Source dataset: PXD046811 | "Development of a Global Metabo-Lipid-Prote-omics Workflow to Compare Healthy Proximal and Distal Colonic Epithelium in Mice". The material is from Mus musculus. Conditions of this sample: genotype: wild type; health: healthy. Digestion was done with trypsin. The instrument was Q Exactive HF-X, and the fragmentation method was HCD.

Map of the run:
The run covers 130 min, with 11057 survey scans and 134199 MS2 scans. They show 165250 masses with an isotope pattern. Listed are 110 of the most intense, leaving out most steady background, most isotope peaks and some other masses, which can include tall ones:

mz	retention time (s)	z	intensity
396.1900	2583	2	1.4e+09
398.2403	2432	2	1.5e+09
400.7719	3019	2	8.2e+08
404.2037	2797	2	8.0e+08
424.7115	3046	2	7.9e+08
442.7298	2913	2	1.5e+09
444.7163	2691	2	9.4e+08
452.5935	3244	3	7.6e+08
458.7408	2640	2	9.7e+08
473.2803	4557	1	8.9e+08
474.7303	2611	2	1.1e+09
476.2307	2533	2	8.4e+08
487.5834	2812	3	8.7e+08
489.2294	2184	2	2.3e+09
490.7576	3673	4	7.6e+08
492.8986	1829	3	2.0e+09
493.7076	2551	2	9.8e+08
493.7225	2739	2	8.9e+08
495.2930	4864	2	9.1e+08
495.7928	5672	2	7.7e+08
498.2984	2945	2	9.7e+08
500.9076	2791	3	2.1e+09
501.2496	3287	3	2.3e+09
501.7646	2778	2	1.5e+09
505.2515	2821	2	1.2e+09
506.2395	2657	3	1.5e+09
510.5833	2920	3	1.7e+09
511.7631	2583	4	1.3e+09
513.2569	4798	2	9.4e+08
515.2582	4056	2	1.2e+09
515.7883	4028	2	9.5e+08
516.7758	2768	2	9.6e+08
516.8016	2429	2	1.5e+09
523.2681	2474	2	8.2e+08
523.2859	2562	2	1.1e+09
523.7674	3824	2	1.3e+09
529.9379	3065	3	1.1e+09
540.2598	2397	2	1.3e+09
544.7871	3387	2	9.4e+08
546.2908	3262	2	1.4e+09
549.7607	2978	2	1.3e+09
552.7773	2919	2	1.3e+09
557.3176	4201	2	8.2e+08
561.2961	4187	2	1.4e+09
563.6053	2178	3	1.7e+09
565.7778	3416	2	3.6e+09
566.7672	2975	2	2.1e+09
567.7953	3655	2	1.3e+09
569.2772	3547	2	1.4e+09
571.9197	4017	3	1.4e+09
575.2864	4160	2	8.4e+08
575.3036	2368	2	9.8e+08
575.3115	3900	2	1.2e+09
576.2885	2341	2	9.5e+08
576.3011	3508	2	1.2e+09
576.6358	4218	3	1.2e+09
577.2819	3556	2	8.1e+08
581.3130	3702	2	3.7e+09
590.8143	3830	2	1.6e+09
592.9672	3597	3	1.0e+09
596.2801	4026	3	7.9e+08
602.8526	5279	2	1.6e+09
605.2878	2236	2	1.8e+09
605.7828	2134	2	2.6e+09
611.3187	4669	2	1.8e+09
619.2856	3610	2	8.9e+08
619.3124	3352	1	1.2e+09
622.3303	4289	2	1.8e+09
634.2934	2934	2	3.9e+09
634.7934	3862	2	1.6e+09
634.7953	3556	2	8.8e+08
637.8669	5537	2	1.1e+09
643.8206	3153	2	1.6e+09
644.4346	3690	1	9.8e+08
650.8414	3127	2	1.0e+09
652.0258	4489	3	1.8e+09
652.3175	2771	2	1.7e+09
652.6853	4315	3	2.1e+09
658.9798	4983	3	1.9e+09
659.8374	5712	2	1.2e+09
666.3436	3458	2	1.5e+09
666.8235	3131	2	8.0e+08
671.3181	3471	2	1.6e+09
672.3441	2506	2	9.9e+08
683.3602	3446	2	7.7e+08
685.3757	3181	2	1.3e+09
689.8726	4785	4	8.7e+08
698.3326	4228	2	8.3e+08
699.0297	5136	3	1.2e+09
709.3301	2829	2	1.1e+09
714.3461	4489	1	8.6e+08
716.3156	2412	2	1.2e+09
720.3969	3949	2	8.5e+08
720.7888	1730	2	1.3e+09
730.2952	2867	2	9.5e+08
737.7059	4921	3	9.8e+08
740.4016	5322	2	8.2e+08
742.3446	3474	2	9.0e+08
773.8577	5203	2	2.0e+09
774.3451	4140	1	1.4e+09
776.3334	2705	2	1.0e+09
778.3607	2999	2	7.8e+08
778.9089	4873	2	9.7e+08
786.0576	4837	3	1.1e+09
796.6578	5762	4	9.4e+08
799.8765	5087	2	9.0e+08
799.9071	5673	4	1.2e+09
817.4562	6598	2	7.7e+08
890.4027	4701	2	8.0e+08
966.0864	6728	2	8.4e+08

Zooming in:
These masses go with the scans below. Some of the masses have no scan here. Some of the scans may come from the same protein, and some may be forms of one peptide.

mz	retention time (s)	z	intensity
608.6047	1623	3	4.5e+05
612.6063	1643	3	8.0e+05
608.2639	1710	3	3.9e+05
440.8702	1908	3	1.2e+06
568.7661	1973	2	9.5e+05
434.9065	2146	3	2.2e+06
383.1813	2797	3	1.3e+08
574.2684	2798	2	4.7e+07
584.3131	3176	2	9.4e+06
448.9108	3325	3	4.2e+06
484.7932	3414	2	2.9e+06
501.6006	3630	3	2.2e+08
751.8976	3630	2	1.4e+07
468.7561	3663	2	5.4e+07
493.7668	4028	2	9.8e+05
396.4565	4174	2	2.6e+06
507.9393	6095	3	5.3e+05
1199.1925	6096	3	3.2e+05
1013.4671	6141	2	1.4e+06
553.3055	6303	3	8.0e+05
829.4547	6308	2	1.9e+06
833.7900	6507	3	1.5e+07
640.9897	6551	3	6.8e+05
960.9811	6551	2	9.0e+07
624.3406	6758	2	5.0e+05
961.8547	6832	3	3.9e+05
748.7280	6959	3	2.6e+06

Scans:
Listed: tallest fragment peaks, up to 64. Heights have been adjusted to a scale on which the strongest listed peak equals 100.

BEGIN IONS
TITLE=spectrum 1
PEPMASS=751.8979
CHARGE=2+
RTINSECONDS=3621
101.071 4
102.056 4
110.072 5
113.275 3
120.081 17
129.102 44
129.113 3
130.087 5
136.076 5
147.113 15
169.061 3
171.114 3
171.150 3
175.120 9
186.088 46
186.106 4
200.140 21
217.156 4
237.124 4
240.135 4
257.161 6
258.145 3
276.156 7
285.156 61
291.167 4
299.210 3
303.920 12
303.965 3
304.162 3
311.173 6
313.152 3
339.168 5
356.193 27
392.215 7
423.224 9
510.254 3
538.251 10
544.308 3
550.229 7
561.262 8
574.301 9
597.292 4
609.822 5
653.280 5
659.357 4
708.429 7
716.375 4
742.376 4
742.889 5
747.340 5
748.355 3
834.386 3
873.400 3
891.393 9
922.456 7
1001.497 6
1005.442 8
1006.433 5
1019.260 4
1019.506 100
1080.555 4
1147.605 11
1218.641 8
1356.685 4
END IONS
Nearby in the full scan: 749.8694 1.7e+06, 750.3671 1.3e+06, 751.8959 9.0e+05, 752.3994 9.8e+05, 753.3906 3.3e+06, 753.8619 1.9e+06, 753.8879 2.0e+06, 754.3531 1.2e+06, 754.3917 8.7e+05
Annotation: 147.11 y_1+ +K | 276.16 y_2+ +E | 423.22 y_3+ +F | 538.25 y_4+ +D | 653.28 y_5+ +D | 922.46 y_8+ +GLV | 1019.51 y_9+ +P | 510.25 y_9++ | 1147.61 y_10+ +K | 574.30 y_10++ | 1218.64 y_11+ +A | 609.82 y_11++ | 659.36 y_12++ +V | 716.38 y_13++ +N | 186.09 b_2+ +AN | 285.16 b_3+ +V | 356.19 b_4+ +A | 1356.69 b_13+ | 129.10 y_1-H2O+ | 130.09 y_1-NH3+ | 258.15 y_2-H2O+ | 1001.50 y_9-H2O+ | 169.06 b_2-NH3+ | 339.17 b_4-NH3+ | 311.17 b_7-NH3++ | 257.16 a_3+ | 742.89 precursor-H2O++ | 171.11 internal VA | 200.14 internal AK | 299.21 internal VAK | 597.29 internal PGLVDD | 102.06 imm(E) | 120.08 imm(F)
Ranking:
- ANVAKPGLVDDFEK (prob. 99%)

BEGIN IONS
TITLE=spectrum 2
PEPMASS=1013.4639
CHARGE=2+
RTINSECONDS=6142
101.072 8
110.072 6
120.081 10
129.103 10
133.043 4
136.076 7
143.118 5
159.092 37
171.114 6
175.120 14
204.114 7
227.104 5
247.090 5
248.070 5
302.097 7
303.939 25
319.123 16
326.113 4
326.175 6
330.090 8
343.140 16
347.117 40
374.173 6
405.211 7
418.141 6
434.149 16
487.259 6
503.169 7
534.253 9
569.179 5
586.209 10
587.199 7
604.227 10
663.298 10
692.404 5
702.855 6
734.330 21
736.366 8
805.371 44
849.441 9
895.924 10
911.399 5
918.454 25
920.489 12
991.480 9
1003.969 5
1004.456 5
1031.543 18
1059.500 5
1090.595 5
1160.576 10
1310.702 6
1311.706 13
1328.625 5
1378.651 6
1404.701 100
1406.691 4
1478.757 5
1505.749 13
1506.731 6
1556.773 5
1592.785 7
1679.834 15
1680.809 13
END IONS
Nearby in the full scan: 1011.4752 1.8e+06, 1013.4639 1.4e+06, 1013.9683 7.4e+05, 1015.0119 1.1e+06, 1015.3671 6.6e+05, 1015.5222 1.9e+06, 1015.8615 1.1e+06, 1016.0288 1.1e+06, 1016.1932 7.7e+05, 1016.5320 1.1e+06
Annotation: 175.12 y_1+ +R | 405.21 y_3+ +TE | 534.25 y_4+ +E | 663.30 y_5+ +E | 734.33 y_6+ +A | 805.37 y_7+ +A | 918.45 y_8+ +I | 1031.54 y_9+ +L | 1160.58 y_10+ +E | 1404.70 y_12+ +PF | 702.86 y_12++ | 1505.75 y_13+ +T | 1592.79 y_14+ +S | 1679.83 y_15+ +S | 347.12 b_2+ +WC[Carbamidomethyl] | 434.15 b_3+ +S | 503.17 b_4-H2O+ | 604.23 b_5-H2O+ | 319.12 a_2+ | 1004.46 precursor-H2O++ | 248.07 internal C[Carbamidomethyl]S | 374.17 internal PFE | 487.26 internal PFEL | 120.08 imm(F) | 133.04 imm(C(cam)) | 159.09 imm(W)
Ranking:
- WC[Carbamidomethyl]SSTPFELIAAEETER (prob. 99%)

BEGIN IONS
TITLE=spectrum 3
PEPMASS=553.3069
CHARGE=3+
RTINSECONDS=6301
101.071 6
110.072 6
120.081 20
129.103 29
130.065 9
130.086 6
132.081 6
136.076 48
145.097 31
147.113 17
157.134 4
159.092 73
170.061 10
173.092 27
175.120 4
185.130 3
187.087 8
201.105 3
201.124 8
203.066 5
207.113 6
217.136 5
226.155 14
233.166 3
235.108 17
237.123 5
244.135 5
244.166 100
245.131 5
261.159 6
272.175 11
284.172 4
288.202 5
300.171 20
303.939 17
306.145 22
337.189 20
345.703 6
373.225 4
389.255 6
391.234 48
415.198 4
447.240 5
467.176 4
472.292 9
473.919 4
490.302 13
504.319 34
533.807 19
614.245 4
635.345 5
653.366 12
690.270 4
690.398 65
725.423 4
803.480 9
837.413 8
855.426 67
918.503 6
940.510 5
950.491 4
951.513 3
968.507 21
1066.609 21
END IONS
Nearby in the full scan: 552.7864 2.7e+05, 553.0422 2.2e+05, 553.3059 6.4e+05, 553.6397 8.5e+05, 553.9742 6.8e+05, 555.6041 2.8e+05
Annotation: 147.11 y_1+ +K | 244.17 y_2+ +P | 391.23 y_3+ +F | 504.32 y_4+ +L | 690.40 y_5+ +W | 345.70 y_5++ | 803.48 y_6+ +I | 918.50 y_7+ +D | 389.26 b_3+ +KLF | 490.30 b_4+ +T | 653.37 b_5+ +Y | 855.43 b_7+ +SD | 968.51 b_8+ +I | 129.10 y_1-H2O+ | 130.09 y_1-NH3+ | 226.16 y_2-H2O+ | 373.23 y_3-H2O+ | 337.19 y_5-NH3++ | 472.29 b_4-H2O+ | 837.41 b_7-H2O+ | 950.49 b_8-H2O+ | 940.51 a_8+ | 203.07 internal SD | 217.14 internal FP-CO | 233.17 internal LF-CO | 245.13 internal FP | 261.16 internal LF | 272.18 internal IW-CO | 300.17 internal IW | 415.20 internal DIW | 447.24 internal WLF | 467.18 internal TYSD | 120.08 imm(F) | 136.08 imm(Y) | 159.09 imm(W)
Ranking:
- KLFTYSDIWLFPK (prob. 99%)

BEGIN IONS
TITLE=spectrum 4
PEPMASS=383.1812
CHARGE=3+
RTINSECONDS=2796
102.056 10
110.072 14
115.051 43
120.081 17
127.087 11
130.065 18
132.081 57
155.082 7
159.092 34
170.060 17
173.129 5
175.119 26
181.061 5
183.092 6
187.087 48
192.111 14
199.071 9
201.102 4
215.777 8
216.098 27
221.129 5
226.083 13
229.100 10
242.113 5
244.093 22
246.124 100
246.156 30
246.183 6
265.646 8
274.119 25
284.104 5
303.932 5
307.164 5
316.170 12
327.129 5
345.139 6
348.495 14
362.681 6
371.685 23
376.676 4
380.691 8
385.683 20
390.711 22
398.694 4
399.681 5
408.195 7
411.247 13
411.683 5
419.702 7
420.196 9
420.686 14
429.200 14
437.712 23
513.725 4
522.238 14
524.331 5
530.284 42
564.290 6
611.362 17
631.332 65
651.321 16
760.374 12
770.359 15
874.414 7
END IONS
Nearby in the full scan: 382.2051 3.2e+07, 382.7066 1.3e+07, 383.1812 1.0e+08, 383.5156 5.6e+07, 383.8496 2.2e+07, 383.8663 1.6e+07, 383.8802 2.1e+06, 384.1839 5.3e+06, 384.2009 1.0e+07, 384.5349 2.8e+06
Annotation: 175.12 y_1+ +R | 246.16 y_2+ +A | 192.11 y_3++ +H | 530.28 y_4+ +F | 265.65 y_4++ | 631.33 y_5+ +T | 316.17 y_5++ | 760.37 y_6+ +E | 380.69 y_6++ | 874.41 y_7+ +N | 437.71 y_7++ | 274.12 b_2+ +SW | 307.16 y_5-H2O++ | 371.69 y_6-H2O++ | 429.20 y_7-NH3++ | 522.24 y_8-NH3++ | 246.12 a_2+ | 216.10 internal NE-CO | 226.08 internal NE-H2O | 244.09 internal NE | 327.13 internal NET-H2O | 345.14 internal NET | 102.06 imm(E) | 110.07 imm(H) | 120.08 imm(F) | 159.09 imm(W)
Ranking:
- SWNETFHAR (prob. 99%)

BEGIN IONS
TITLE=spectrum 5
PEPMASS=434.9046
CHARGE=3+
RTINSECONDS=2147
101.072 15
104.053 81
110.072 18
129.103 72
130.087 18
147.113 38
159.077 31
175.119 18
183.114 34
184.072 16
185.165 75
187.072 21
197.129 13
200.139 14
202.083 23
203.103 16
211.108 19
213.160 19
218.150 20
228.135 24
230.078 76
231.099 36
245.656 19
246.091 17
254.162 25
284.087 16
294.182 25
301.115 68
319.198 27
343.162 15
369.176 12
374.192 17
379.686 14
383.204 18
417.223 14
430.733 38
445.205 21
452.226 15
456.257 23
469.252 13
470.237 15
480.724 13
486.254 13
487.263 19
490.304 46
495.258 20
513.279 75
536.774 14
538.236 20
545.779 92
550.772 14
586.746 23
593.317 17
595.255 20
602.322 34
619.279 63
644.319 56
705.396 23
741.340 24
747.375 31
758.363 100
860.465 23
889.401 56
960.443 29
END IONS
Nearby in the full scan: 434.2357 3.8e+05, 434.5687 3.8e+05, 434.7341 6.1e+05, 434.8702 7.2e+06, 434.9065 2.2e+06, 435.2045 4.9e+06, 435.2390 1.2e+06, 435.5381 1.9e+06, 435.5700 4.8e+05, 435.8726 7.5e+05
Annotation: 175.12 y_1+ +R | 417.22 y_3+ +NQ | 619.28 y_5+ +SD | 747.38 y_6+ +K | 374.19 y_6++ | 860.47 y_7+ +L | 430.73 y_7++ | 495.26 y_8++ +E | 545.78 y_9++ +T | 602.32 y_10++ +L | 213.16 b_2+ +VL | 486.25 y_8-H2O++ | 536.77 y_9-H2O++ | 593.32 y_10-H2O++ | 185.17 a_2+ | 445.21 internal KSDN | 101.07 imm(Q)
Ranking:
- VLTELKSDNQR (prob. 99%)
Looks chimeric with: RPESQGSAPVFK/3 at m/z 434.90, with 147.11 y_1+ | 254.16 b_2+ | 294.18 y_2+ | 383.20 b_3+ | 470.24 b_4+ | 490.30 y_4+ | 705.40 y_7+

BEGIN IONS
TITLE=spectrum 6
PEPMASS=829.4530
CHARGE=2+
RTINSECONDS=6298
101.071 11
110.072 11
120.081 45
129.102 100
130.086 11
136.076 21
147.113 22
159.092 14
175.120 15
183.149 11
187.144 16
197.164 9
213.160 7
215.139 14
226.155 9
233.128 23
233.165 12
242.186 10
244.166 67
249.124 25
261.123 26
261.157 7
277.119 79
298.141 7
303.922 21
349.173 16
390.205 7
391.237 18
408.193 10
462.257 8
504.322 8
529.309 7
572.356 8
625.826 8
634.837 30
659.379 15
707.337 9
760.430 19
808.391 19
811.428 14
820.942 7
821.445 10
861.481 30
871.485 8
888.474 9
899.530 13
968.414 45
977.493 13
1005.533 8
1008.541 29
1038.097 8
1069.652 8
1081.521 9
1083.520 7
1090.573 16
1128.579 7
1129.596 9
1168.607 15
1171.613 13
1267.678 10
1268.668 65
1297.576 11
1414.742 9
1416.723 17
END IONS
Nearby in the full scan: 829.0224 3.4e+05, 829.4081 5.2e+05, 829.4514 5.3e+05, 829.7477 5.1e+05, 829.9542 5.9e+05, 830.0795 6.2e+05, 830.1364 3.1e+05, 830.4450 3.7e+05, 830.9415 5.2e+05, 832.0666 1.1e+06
Same neutral mass as scan 3, in a different charge state and at about the same time. Recurring here: scan 3's y_1+, y_2+, y_3+ and y_4+.
Annotation: 147.11 y_1+ +K | 244.17 y_2+ +P | 391.24 y_3+ +F | 504.32 y_4+ +L | 1005.53 y_8+ | 1168.61 y_9+ +Y | 1416.72 y_11+ +FT | 242.19 b_2+ +KL | 1267.68 b_10+ | 1414.74 b_11+ +F | 129.10 y_1-H2O+ | 130.09 y_1-NH3+ | 226.16 y_2-H2O+ | 625.83 b_10-NH3++ | 820.94 precursor-NH3++ | 120.08 imm(F) | 136.08 imm(Y) | 159.09 imm(W) | 821.45 precursor-NH3++ M+1
Ranking:
- KLFTYSDIWLFPK (prob. 99%)

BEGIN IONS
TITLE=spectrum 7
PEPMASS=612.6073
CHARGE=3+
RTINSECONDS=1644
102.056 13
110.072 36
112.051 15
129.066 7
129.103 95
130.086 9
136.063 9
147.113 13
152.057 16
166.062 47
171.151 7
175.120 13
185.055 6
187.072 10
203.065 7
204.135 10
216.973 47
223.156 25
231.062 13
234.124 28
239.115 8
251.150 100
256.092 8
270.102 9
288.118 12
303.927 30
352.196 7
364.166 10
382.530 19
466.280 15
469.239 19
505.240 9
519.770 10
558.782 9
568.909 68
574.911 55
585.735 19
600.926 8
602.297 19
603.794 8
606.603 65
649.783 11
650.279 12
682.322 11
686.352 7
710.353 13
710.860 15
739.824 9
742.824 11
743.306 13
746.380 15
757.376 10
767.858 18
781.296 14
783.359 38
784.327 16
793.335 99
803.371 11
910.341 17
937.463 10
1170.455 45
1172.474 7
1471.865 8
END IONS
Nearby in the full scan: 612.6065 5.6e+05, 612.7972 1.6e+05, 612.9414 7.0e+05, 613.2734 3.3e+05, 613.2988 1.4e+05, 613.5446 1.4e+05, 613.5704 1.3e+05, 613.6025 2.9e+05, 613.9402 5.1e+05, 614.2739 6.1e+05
Annotation: no assignments
Ranking: unknown

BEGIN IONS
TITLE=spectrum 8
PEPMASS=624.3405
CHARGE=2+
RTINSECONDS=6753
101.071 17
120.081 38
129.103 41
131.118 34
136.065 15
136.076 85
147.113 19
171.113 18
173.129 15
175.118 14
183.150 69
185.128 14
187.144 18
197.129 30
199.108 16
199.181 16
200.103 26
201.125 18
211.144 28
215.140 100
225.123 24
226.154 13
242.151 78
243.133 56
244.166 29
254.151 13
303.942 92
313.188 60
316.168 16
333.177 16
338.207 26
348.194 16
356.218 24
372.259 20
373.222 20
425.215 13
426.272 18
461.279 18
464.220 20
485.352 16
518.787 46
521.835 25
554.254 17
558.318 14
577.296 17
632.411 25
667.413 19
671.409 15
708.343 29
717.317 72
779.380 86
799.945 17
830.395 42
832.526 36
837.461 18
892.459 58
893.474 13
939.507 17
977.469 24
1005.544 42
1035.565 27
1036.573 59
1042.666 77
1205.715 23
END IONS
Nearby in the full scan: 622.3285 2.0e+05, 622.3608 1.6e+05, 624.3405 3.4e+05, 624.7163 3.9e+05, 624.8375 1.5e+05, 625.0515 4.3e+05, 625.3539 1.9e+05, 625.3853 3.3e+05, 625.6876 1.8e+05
Annotation: 147.11 y_1+ +K | 333.18 y_3+ +AD | 464.22 y_4+ +M | 577.30 y_5+ +L | 708.34 y_6+ +M | 779.38 y_7+ +A | 892.46 y_8+ +L | 1005.54 y_9+ +L | 243.13 b_2+ +EI | 356.22 b_3+ +L | 129.10 y_1-H2O+ | 225.12 b_2-H2O+ | 338.21 b_3-H2O+ | 215.14 a_2+ | 316.17 internal LAM
Ranking:
- EILLAMLMADK (prob. 99%)
Looks chimeric with: LQIAQLYPISIFIKPK/3 at m/z 624.72, with 242.15 b_2+ | 244.17 y_2+ | 372.26 y_3+ | 426.27 b_4+ | 632.41 y_5+ | 667.41 b_6+ | 832.53 y_7+ | 1042.67 y_9+

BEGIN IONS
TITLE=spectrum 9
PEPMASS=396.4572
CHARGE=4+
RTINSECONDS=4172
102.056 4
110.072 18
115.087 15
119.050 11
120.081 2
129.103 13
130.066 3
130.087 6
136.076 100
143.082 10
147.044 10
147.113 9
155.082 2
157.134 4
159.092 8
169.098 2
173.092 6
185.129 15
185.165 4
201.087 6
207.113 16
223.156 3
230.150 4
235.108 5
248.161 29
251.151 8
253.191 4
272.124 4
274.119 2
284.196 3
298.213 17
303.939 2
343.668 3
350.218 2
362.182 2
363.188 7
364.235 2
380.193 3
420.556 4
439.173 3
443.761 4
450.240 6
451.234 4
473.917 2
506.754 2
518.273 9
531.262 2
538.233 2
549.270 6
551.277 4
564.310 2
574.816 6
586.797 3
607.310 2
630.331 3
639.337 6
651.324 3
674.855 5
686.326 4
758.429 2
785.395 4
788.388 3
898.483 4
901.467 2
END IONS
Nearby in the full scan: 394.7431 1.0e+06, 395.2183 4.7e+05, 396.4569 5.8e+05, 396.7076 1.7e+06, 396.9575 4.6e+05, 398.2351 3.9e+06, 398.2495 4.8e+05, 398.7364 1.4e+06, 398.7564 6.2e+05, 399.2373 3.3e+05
Annotation: no assignments
Ranking: none found

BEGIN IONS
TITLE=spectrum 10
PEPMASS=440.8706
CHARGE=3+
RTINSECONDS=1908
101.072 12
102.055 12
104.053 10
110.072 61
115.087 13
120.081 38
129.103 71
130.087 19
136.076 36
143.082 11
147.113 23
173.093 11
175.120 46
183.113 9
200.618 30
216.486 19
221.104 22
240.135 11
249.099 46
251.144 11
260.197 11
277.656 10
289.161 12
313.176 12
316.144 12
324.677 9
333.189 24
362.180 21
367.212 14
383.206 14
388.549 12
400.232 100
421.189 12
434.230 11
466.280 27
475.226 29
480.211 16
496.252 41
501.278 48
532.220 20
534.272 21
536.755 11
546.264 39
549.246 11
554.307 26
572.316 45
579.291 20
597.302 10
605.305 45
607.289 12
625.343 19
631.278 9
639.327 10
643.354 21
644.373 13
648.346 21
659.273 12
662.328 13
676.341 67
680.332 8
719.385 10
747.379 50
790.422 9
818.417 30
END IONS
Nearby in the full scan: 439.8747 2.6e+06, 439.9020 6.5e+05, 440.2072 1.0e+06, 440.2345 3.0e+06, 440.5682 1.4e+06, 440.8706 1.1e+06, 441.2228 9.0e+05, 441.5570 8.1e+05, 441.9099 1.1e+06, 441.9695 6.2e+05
Annotation: 147.11 y_1+ +K | 421.19 y_4+ +GC[Carbamidomethyl]G | 549.25 y_5+ +Q | 662.33 y_6+ +I | 480.21 y_8++ +C[Carbamidomethyl]H | 536.76 y_9++ +I | 249.10 b_2+ +[Gln->pyro-Glu]-QH | 362.18 b_3+ +I | 659.27 b_5+ +C[Carbamidomethyl]H | 129.10 y_1-H2O+ | 130.09 y_1-NH3+ | 532.22 y_5-NH3+ | 221.10 a_2+ | 631.28 a_5+ | 101.07 imm(Q) | 110.07 imm(H)
Ranking:
- [Gln->pyro-Glu]-QHIC[Carbamidomethyl]HIQGC[Carbamidomethyl]GK (prob. 99%)
Looks chimeric with: FRTEAAAATPQR/3 at m/z 440.23, with 175.12 y_1+ | 400.23 y_3+ | 501.28 y_4+ | 534.27 b_4+ | 572.32 y_5+ | 605.31 b_5+ | 643.35 y_6+ | 676.34 b_6+ | 747.38 b_7+ | 818.42 b_8+

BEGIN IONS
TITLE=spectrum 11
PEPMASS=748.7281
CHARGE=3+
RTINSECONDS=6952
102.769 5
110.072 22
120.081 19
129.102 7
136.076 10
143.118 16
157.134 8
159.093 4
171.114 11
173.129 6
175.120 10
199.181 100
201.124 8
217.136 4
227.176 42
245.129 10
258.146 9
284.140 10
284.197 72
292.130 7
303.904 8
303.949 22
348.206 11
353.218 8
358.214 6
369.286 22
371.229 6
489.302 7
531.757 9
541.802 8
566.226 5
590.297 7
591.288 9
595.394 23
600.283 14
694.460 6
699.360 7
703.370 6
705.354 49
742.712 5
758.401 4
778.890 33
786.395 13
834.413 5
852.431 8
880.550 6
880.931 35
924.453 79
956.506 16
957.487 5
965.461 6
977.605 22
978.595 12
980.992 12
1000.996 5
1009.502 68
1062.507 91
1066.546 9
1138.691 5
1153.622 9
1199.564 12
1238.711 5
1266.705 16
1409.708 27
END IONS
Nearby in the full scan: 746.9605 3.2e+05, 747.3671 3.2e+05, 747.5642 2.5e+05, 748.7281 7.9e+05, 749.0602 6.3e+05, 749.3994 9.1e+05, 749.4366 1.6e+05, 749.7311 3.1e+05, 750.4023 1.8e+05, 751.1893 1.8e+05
Annotation: 175.12 y_1+ +R | 590.30 y_5+ | 703.37 y_6+ +I | 834.41 y_7+ +M | 965.46 y_8+ +M | 1062.51 y_9+ +P | 531.76 y_9++ | 1199.56 y_10+ +H | 600.28 y_10++ | 1409.71 y_12+ +PL | 705.35 y_12++ | 778.89 y_13++ +F | 852.43 y_14++ +F | 880.93 y_15++ +G | 924.45 y_16++ +S | 980.99 y_17++ +L | 1009.50 y_18++ +G | 227.18 b_2+ +LL | 284.20 b_3+ +G | 591.29 y_10-H2O++ | 1001.00 y_18-NH3++ | 199.18 a_2+ | 143.12 internal LG-CO | 171.11 internal LG | 173.13 internal LS-CO | 201.12 internal LS | 217.14 internal FP-CO | 245.13 internal FP | 258.15 internal GLS | 292.13 internal SGF | 348.21 internal PLH | 358.21 internal FPL | 371.23 internal LGLS | 110.07 imm(H) | 120.08 imm(F)
Ranking:
- LLGLSGFFPLHPMMITNAER (prob. 99%)

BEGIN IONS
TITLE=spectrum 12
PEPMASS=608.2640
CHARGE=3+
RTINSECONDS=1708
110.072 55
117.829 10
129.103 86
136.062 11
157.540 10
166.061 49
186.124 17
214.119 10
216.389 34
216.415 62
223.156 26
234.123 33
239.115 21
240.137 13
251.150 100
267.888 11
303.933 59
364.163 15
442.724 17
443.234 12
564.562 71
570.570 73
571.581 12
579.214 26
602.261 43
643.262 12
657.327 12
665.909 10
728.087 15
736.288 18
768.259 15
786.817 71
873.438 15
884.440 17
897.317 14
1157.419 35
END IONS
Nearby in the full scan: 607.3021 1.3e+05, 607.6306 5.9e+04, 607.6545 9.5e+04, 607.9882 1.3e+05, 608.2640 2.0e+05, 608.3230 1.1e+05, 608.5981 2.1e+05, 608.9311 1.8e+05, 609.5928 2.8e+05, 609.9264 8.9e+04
Annotation: 364.16 y_3+ +C[Carbamidomethyl]GK | 768.26 y_6+ +C[Carbamidomethyl]DE | 897.32 y_7+ +E | 1157.42 y_9+ +PY | 579.21 y_9++ | 643.26 y_10++ +K | 736.29 y_12++ +GE | 786.82 y_13++ +T | 570.57 y_14+++ +H | 251.15 b_2+ +IH | 129.10 y_1-H2O+ | 186.12 y_2-H2O+ | 223.16 a_2+ | 602.26 precursor-H2O+++ | 110.07 imm(H)
Ranking:
- IHTGEKPYEC[Carbamidomethyl]DEC[Carbamidomethyl]GK (prob. 45%)
- IHTGEKPYEC[Carbamidomethyl]EDC[Carbamidomethyl]GK (prob. 45%)
Different peptides fit this precursor.

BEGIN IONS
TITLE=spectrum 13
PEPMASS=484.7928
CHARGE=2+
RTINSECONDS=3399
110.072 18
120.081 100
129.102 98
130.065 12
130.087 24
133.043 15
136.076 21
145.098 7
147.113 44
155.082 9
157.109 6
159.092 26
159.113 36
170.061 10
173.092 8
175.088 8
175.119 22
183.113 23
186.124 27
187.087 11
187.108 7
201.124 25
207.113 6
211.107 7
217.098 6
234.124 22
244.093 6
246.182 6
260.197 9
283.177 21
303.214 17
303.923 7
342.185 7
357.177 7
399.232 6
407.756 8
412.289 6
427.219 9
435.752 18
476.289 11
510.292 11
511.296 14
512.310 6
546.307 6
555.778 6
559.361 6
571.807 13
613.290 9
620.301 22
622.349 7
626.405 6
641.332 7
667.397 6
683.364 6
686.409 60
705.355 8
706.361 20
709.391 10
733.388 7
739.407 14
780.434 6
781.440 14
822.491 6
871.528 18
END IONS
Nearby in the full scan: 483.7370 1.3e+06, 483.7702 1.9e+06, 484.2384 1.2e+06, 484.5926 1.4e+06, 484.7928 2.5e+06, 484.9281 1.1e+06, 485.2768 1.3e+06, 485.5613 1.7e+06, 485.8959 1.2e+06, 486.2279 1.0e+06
Annotation: 147.11 y_1+ +K | 260.20 y_2+ +L | 686.41 y_6+ | 407.76 y_7++ +K | 871.53 y_8+ +G | 155.08 b_2+ +PG | 283.18 b_3+ +K | 709.39 b_7+ | 129.10 y_1-H2O+ | 130.09 y_1-NH3+
Ranking:
- PGKPESILK (prob. 98%)

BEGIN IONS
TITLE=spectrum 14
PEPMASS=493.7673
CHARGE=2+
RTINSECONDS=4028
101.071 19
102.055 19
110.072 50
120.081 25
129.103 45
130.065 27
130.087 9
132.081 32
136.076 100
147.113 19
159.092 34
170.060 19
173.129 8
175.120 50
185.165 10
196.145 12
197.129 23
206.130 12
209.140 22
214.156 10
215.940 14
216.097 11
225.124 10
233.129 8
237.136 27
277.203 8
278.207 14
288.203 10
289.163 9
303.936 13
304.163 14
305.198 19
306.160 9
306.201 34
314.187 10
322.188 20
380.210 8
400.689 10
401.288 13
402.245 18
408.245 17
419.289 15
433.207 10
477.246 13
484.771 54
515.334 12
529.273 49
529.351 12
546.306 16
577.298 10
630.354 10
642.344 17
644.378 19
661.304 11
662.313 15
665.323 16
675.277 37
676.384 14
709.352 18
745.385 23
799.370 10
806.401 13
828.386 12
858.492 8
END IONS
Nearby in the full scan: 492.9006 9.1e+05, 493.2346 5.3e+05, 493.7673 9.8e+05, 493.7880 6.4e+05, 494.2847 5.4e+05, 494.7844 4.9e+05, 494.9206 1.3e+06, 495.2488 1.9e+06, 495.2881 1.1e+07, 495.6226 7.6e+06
Annotation: 175.12 y_1+ +R | 289.16 y_2+ +N | 402.25 y_3+ +L | 515.33 y_4+ +L | 630.35 y_5+ +D | 745.39 y_6+ +D | 225.12 b_2-NH3+ | 101.07 a_1+ | 214.16 a_2+ | 484.77 precursor-H2O++
Ranking:
- QLDDLLNR (prob. 90%)
- GGELDINLR (prob. 10%)
Different peptides fit this precursor.

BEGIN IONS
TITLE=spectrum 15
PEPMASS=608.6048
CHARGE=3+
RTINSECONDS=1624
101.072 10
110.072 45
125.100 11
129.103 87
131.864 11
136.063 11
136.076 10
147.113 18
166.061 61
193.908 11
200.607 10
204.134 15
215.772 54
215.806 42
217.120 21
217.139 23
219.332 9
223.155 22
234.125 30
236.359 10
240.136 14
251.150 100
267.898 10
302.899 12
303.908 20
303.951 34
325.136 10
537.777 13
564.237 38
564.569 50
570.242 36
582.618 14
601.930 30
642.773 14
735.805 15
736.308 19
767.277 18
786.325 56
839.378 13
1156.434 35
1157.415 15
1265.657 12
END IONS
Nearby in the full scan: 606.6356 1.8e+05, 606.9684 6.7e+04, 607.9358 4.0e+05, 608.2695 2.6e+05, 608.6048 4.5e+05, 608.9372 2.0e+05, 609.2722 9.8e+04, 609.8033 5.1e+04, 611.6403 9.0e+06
Annotation: no assignments
Ranking: none found

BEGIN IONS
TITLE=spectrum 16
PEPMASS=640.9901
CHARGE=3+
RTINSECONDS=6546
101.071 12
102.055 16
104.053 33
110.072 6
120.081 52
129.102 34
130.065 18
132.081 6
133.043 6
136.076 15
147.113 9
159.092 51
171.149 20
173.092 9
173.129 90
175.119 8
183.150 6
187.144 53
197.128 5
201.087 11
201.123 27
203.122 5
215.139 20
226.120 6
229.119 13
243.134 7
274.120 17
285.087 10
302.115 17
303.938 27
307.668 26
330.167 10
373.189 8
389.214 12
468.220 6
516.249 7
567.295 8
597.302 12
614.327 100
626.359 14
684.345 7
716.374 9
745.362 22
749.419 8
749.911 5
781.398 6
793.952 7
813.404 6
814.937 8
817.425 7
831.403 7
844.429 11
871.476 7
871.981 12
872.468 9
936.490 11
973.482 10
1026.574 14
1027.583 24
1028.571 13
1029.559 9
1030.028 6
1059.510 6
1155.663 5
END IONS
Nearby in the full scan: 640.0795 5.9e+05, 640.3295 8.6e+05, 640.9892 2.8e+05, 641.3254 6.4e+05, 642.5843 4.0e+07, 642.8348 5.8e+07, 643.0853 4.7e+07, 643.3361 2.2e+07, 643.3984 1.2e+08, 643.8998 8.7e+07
Annotation: 147.11 y_1+ +K | 389.21 y_3+ +NQ | 614.33 y_5+ +PQ | 307.67 y_5++ | 745.36 y_6+ +M | 373.19 y_6++ | 844.43 y_7+ +V | 973.48 y_8+ +E | 215.14 b_2+ +TI | 330.17 b_3+ +D | 516.25 b_4+ +W | 129.10 y_1-H2O+ | 197.13 b_2-H2O+ | 597.30 b_5-H2O+ | 684.35 b_6-H2O+ | 831.40 b_7-H2O+ | 1059.51 b_9-H2O+ | 187.14 a_2+ | 201.12 internal ID-CO | 226.12 internal PQ | 229.12 internal ID | 274.12 internal DW-CO | 302.12 internal DW | 468.22 internal PQNQ | 101.07 imm(Q) | 102.06 imm(E) | 104.05 imm(M) | 120.08 imm(F) | 159.09 imm(W)
Ranking:
- TIDWVSFVEVMPQNQK (prob. 99%)

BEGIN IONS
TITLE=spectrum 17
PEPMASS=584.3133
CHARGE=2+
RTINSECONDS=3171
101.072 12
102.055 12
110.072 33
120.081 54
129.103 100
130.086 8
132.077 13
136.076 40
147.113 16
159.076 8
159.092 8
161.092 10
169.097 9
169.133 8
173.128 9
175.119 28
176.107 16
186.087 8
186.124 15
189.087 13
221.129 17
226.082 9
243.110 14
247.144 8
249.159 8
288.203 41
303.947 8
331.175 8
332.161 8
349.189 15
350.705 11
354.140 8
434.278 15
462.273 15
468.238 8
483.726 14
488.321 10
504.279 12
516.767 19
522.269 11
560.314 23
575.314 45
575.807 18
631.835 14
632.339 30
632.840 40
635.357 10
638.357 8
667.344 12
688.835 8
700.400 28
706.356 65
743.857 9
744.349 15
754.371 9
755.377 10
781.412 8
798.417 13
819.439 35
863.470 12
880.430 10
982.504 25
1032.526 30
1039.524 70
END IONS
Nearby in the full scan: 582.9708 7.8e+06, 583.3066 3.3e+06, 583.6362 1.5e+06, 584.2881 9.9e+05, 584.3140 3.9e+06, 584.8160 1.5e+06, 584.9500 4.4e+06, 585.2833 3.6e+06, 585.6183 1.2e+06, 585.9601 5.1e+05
Annotation: 175.12 y_1+ +R | 288.20 y_2+ +L | 504.28 y_4+ +SE | 575.31 y_5+ +A | 706.36 y_6+ +M | 819.44 y_7+ +I | 982.50 y_8+ +Y | 1039.52 y_9+ +G | 186.12 b_2+ +KG | 349.19 b_3+ +Y | 462.27 b_4+ +I | 880.43 b_8+ | 169.10 b_2-NH3+ | 331.18 b_3-H2O+ | 332.16 b_3-NH3+ | 434.28 a_4+ | 102.06 imm(E) | 136.08 imm(Y)
Ranking:
- KGYIMASELR (prob. 99%)

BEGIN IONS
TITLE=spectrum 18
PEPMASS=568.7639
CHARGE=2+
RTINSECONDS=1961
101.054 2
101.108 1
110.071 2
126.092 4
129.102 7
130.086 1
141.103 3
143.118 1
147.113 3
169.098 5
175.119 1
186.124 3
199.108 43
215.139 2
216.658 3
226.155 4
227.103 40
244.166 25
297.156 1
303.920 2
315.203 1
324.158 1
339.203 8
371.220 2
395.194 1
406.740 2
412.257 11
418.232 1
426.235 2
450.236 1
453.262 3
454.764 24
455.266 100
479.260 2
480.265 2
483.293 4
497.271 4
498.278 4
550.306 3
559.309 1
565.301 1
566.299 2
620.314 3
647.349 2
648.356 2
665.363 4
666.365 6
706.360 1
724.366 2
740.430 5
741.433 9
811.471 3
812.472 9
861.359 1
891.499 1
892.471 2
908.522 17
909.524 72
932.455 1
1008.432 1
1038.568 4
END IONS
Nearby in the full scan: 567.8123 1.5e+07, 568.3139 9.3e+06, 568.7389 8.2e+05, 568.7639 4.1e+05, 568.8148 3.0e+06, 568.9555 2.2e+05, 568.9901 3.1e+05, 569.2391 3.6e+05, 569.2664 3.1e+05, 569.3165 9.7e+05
Annotation: 147.11 y_1+ +K | 244.17 y_2+ +P | 861.36 y_7+ | 1008.43 y_8+ +F | 129.10 y_1-H2O+ | 130.09 y_1-NH3+ | 226.16 y_2-H2O+ | 101.11 a_1+
Ranking:
- KFAC[Carbamidomethyl]PEC[Carbamidomethyl]PK (prob. 90%)

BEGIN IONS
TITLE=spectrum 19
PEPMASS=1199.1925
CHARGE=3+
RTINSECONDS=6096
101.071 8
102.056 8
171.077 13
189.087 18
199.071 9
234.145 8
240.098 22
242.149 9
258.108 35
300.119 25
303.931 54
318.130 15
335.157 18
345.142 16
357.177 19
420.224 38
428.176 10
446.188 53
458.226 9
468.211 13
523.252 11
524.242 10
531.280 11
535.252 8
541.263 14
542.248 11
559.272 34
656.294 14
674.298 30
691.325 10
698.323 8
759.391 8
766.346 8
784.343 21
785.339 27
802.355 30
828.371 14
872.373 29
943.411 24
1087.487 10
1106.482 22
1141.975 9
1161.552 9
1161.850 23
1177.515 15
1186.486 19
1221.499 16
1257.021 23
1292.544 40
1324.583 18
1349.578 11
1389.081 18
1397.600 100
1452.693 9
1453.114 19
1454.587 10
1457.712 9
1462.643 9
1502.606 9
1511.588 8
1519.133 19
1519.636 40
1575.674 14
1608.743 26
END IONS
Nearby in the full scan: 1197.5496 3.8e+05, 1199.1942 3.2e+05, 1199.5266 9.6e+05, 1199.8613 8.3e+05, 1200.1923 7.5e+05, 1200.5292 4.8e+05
Annotation: 234.15 y_2+ +SK | 420.22 y_3+ +W | 535.25 y_4+ +D | 698.32 y_5+ +Y | 785.34 y_6+ +S | 872.37 y_7+ +S | 943.41 y_8+ +A | 1106.48 y_9+ +Y | 1177.52 y_10+ +A | 1324.58 y_11+ +F | 1608.74 y_14+ +GNI | 1221.50 y_20++ | 1257.02 y_21++ +A | 1292.54 y_22++ +A | 1397.60 y_24++ +PI | 1519.13 y_26++ +DQ | 1575.67 y_27++ +L | 189.09 b_2+ +TS | 318.13 b_3+ +E | 446.19 b_4+ +Q | 559.27 b_5+ +L | 674.30 b_6+ +D | 802.36 b_7+ +Q | 1389.08 y_24-NH3++ | 1453.11 y_25-NH3++ | 171.08 b_2-H2O+ | 300.12 b_3-H2O+ | 428.18 b_4-H2O+ | 541.26 b_5-H2O+ | 542.25 b_5-NH3+ | 656.29 b_6-H2O+ | 784.34 b_7-H2O+ | 531.28 a_5+ | 240.10 internal EQ-H2O | 242.15 internal QL | 258.11 internal EQ | 345.14 internal SEQ | 357.18 internal QLD | 458.23 internal SEQL | 101.07 imm(Q) | 102.06 imm(E) | 1519.64 y_26++ M+1
Ranking:
- TSEQLDQPIAAC[Carbamidomethyl]C[Carbamidomethyl]FNHN[Deamidated]GNIFAYASSYDWSK (prob. 75%)
- TSEQLDQPIAAC[Carbamidomethyl]C[Carbamidomethyl]FN[Deamidated]HNGNIFAYASSYDWSK (prob. 20%)
Too few site-determining ions to place the modification firmly.

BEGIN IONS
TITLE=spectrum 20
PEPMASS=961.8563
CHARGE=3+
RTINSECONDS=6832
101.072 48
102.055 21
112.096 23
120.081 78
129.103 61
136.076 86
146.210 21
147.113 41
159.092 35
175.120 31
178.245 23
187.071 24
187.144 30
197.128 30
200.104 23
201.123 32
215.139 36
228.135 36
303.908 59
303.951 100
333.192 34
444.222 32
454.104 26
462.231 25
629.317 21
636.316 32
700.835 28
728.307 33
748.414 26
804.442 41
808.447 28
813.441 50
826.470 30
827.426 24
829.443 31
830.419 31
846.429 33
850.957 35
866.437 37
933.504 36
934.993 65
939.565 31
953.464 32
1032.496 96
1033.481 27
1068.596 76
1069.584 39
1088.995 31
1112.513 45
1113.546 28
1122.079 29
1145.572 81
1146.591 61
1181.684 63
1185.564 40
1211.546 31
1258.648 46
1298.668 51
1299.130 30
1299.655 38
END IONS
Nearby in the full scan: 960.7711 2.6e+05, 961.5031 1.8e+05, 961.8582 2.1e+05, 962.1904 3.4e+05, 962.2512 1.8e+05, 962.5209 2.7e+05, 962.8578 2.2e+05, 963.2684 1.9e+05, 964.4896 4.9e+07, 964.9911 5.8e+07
Annotation: 147.11 y_1+ +K | 333.19 y_2+ +W | 462.23 y_3+ +E | 1032.50 y_8+ | 1145.57 y_9+ +I | 1258.65 y_10+ +L | 826.47 b_7+ | 939.57 b_8+ +I | 1068.60 b_9+ +E | 1181.68 b_10+ +L | 813.44 b_14++ | 129.10 y_1-H2O+ | 444.22 y_3-H2O+ | 1298.67 y_22-H2O++ | 808.45 b_7-H2O+ | 804.44 b_14-H2O++ | 101.07 imm(Q) | 102.06 imm(E) | 159.09 imm(W)
Ranking:
- IRELLNSIELTQNTLINDELVEWK (prob. 90%)

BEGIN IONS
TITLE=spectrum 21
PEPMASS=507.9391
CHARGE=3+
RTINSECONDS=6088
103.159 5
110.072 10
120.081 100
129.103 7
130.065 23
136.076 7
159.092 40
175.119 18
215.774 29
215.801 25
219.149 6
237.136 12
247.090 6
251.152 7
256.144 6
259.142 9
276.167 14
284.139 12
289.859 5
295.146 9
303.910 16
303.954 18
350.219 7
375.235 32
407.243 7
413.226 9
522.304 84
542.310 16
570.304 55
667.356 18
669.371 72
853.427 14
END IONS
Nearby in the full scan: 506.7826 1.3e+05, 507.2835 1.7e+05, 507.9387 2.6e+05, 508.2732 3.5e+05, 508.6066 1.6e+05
Annotation: 175.12 y_1+ +R | 276.17 y_2+ +T | 375.24 y_3+ +V | 522.30 y_4+ +F | 669.37 y_5+ +F | 237.14 b_2+ +VH | 350.22 b_3+ +L | 407.24 b_4+ +G | 570.30 b_5+ +Y | 667.36 b_6+ +P | 853.43 b_7+ +W | 259.14 y_2-NH3+ | 542.31 a_5+ | 251.15 internal HL | 256.14 internal PW-CO | 284.14 internal PW | 295.15 internal FF | 110.07 imm(H) | 120.08 imm(F) | 136.08 imm(Y) | 159.09 imm(W)
Ranking:
- VHLGYPWFFVTR (prob. 99%)

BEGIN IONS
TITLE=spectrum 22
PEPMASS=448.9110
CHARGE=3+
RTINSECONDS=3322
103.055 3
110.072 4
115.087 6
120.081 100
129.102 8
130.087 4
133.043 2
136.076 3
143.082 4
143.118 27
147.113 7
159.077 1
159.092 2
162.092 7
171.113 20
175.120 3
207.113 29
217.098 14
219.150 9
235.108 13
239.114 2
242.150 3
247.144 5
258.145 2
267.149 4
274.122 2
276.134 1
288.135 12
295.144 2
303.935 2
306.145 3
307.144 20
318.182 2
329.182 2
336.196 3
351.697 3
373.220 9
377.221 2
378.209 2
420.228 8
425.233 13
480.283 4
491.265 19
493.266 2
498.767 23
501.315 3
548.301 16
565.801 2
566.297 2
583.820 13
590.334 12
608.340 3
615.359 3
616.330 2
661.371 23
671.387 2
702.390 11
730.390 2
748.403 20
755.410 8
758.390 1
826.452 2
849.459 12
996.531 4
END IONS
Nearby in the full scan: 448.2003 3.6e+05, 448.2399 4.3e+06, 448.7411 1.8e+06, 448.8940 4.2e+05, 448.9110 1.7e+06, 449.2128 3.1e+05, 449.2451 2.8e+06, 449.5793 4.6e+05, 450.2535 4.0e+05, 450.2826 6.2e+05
Annotation: 147.11 y_1+ +K | 565.80 y_9++ | 616.33 y_10++ +T | 129.10 y_1-H2O+ | 130.09 y_1-NH3+ | 110.07 imm(H) | 120.08 imm(F)
Ranking:
- LTHKEVDDLFK (prob. 90%)
Looks chimeric with: FSAVALC[Carbamidomethyl]K/2 at m/z 448.24, with 235.11 b_2+ | 306.15 b_3+ | 307.14 y_2+ | 420.23 y_3+ | 491.27 y_4+ | 590.33 y_5+ | 661.37 y_6+ | 748.40 y_7+

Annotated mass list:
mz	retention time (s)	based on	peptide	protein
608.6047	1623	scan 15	no label	-
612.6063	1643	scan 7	no label	-
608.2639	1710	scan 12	IHTGEKPYEC[Carbamidomethyl]DEC[Carbamidomethyl]GK (only a guess)	-
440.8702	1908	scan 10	[Gln->pyro-Glu]-QHIC[Carbamidomethyl]HIQGC[Carbamidomethyl]GK	Sp1
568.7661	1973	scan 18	KFAC[Carbamidomethyl]PEC[Carbamidomethyl]PK	Sp1
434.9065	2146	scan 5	VLTELKSDNQR	Ppp1r12b
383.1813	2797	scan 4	SWNETFHAR	Atp5pd
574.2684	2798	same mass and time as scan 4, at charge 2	SWNETFHAR	Atp5pd
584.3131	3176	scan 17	KGYIMASELR	Calml4
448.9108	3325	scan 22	LTHKEVDDLFK	Calml4
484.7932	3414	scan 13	PGKPESILK	Mesd
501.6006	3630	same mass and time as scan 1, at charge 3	ANVAKPGLVDDFEK	Atp5pd
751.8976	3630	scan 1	ANVAKPGLVDDFEK	Atp5pd
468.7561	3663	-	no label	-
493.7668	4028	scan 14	QLDDLLNR	Vars2
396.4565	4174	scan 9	no label	-
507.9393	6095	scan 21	VHLGYPWFFVTR	Gal3st2
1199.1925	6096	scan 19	TSEQLDQPIAAC[Carbamidomethyl]C[Carbamidomethyl]FNHN[Deamidated]GNIFAYASSYDWSK (site uncertain)	Rae1
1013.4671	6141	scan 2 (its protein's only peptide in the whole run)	WC[Carbamidomethyl]SSTPFELIAAEETER	Mturn (rests on one peptide)
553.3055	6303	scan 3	KLFTYSDIWLFPK	B4galnt2
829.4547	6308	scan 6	KLFTYSDIWLFPK	B4galnt2
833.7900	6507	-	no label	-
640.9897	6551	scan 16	TIDWVSFVEVMPQNQK	Atp5pd
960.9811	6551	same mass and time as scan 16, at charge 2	TIDWVSFVEVMPQNQK	Atp5pd
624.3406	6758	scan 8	EILLAMLMADK	Calml4
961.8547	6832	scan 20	IRELLNSIELTQNTLINDELVEWK	Stat1
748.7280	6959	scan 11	LLGLSGFFPLHPMMITNAER	Mrps16

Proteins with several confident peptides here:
- Scans 1, 4 and 16: 3 peptides of ATP synthase peripheral stalk subunit d, mitochondrial (Atp5pd, Q9DCX2). These scans cover residues 10-25, 33-41 and 59-72 of its 161 residues.
- Scans 8, 17 and 22: 3 peptides of Calmodulin-like protein 4 (Calml4, Q91WQ9). These scans cover residues 85-95, 98-107 and 117-127 of its 153 residues.
- Scans 10 and 18: 2 peptides of Transcription factor Sp1 (Sp1, O89090). These scans cover residues 626-636 and 686-694 of its 784 residues.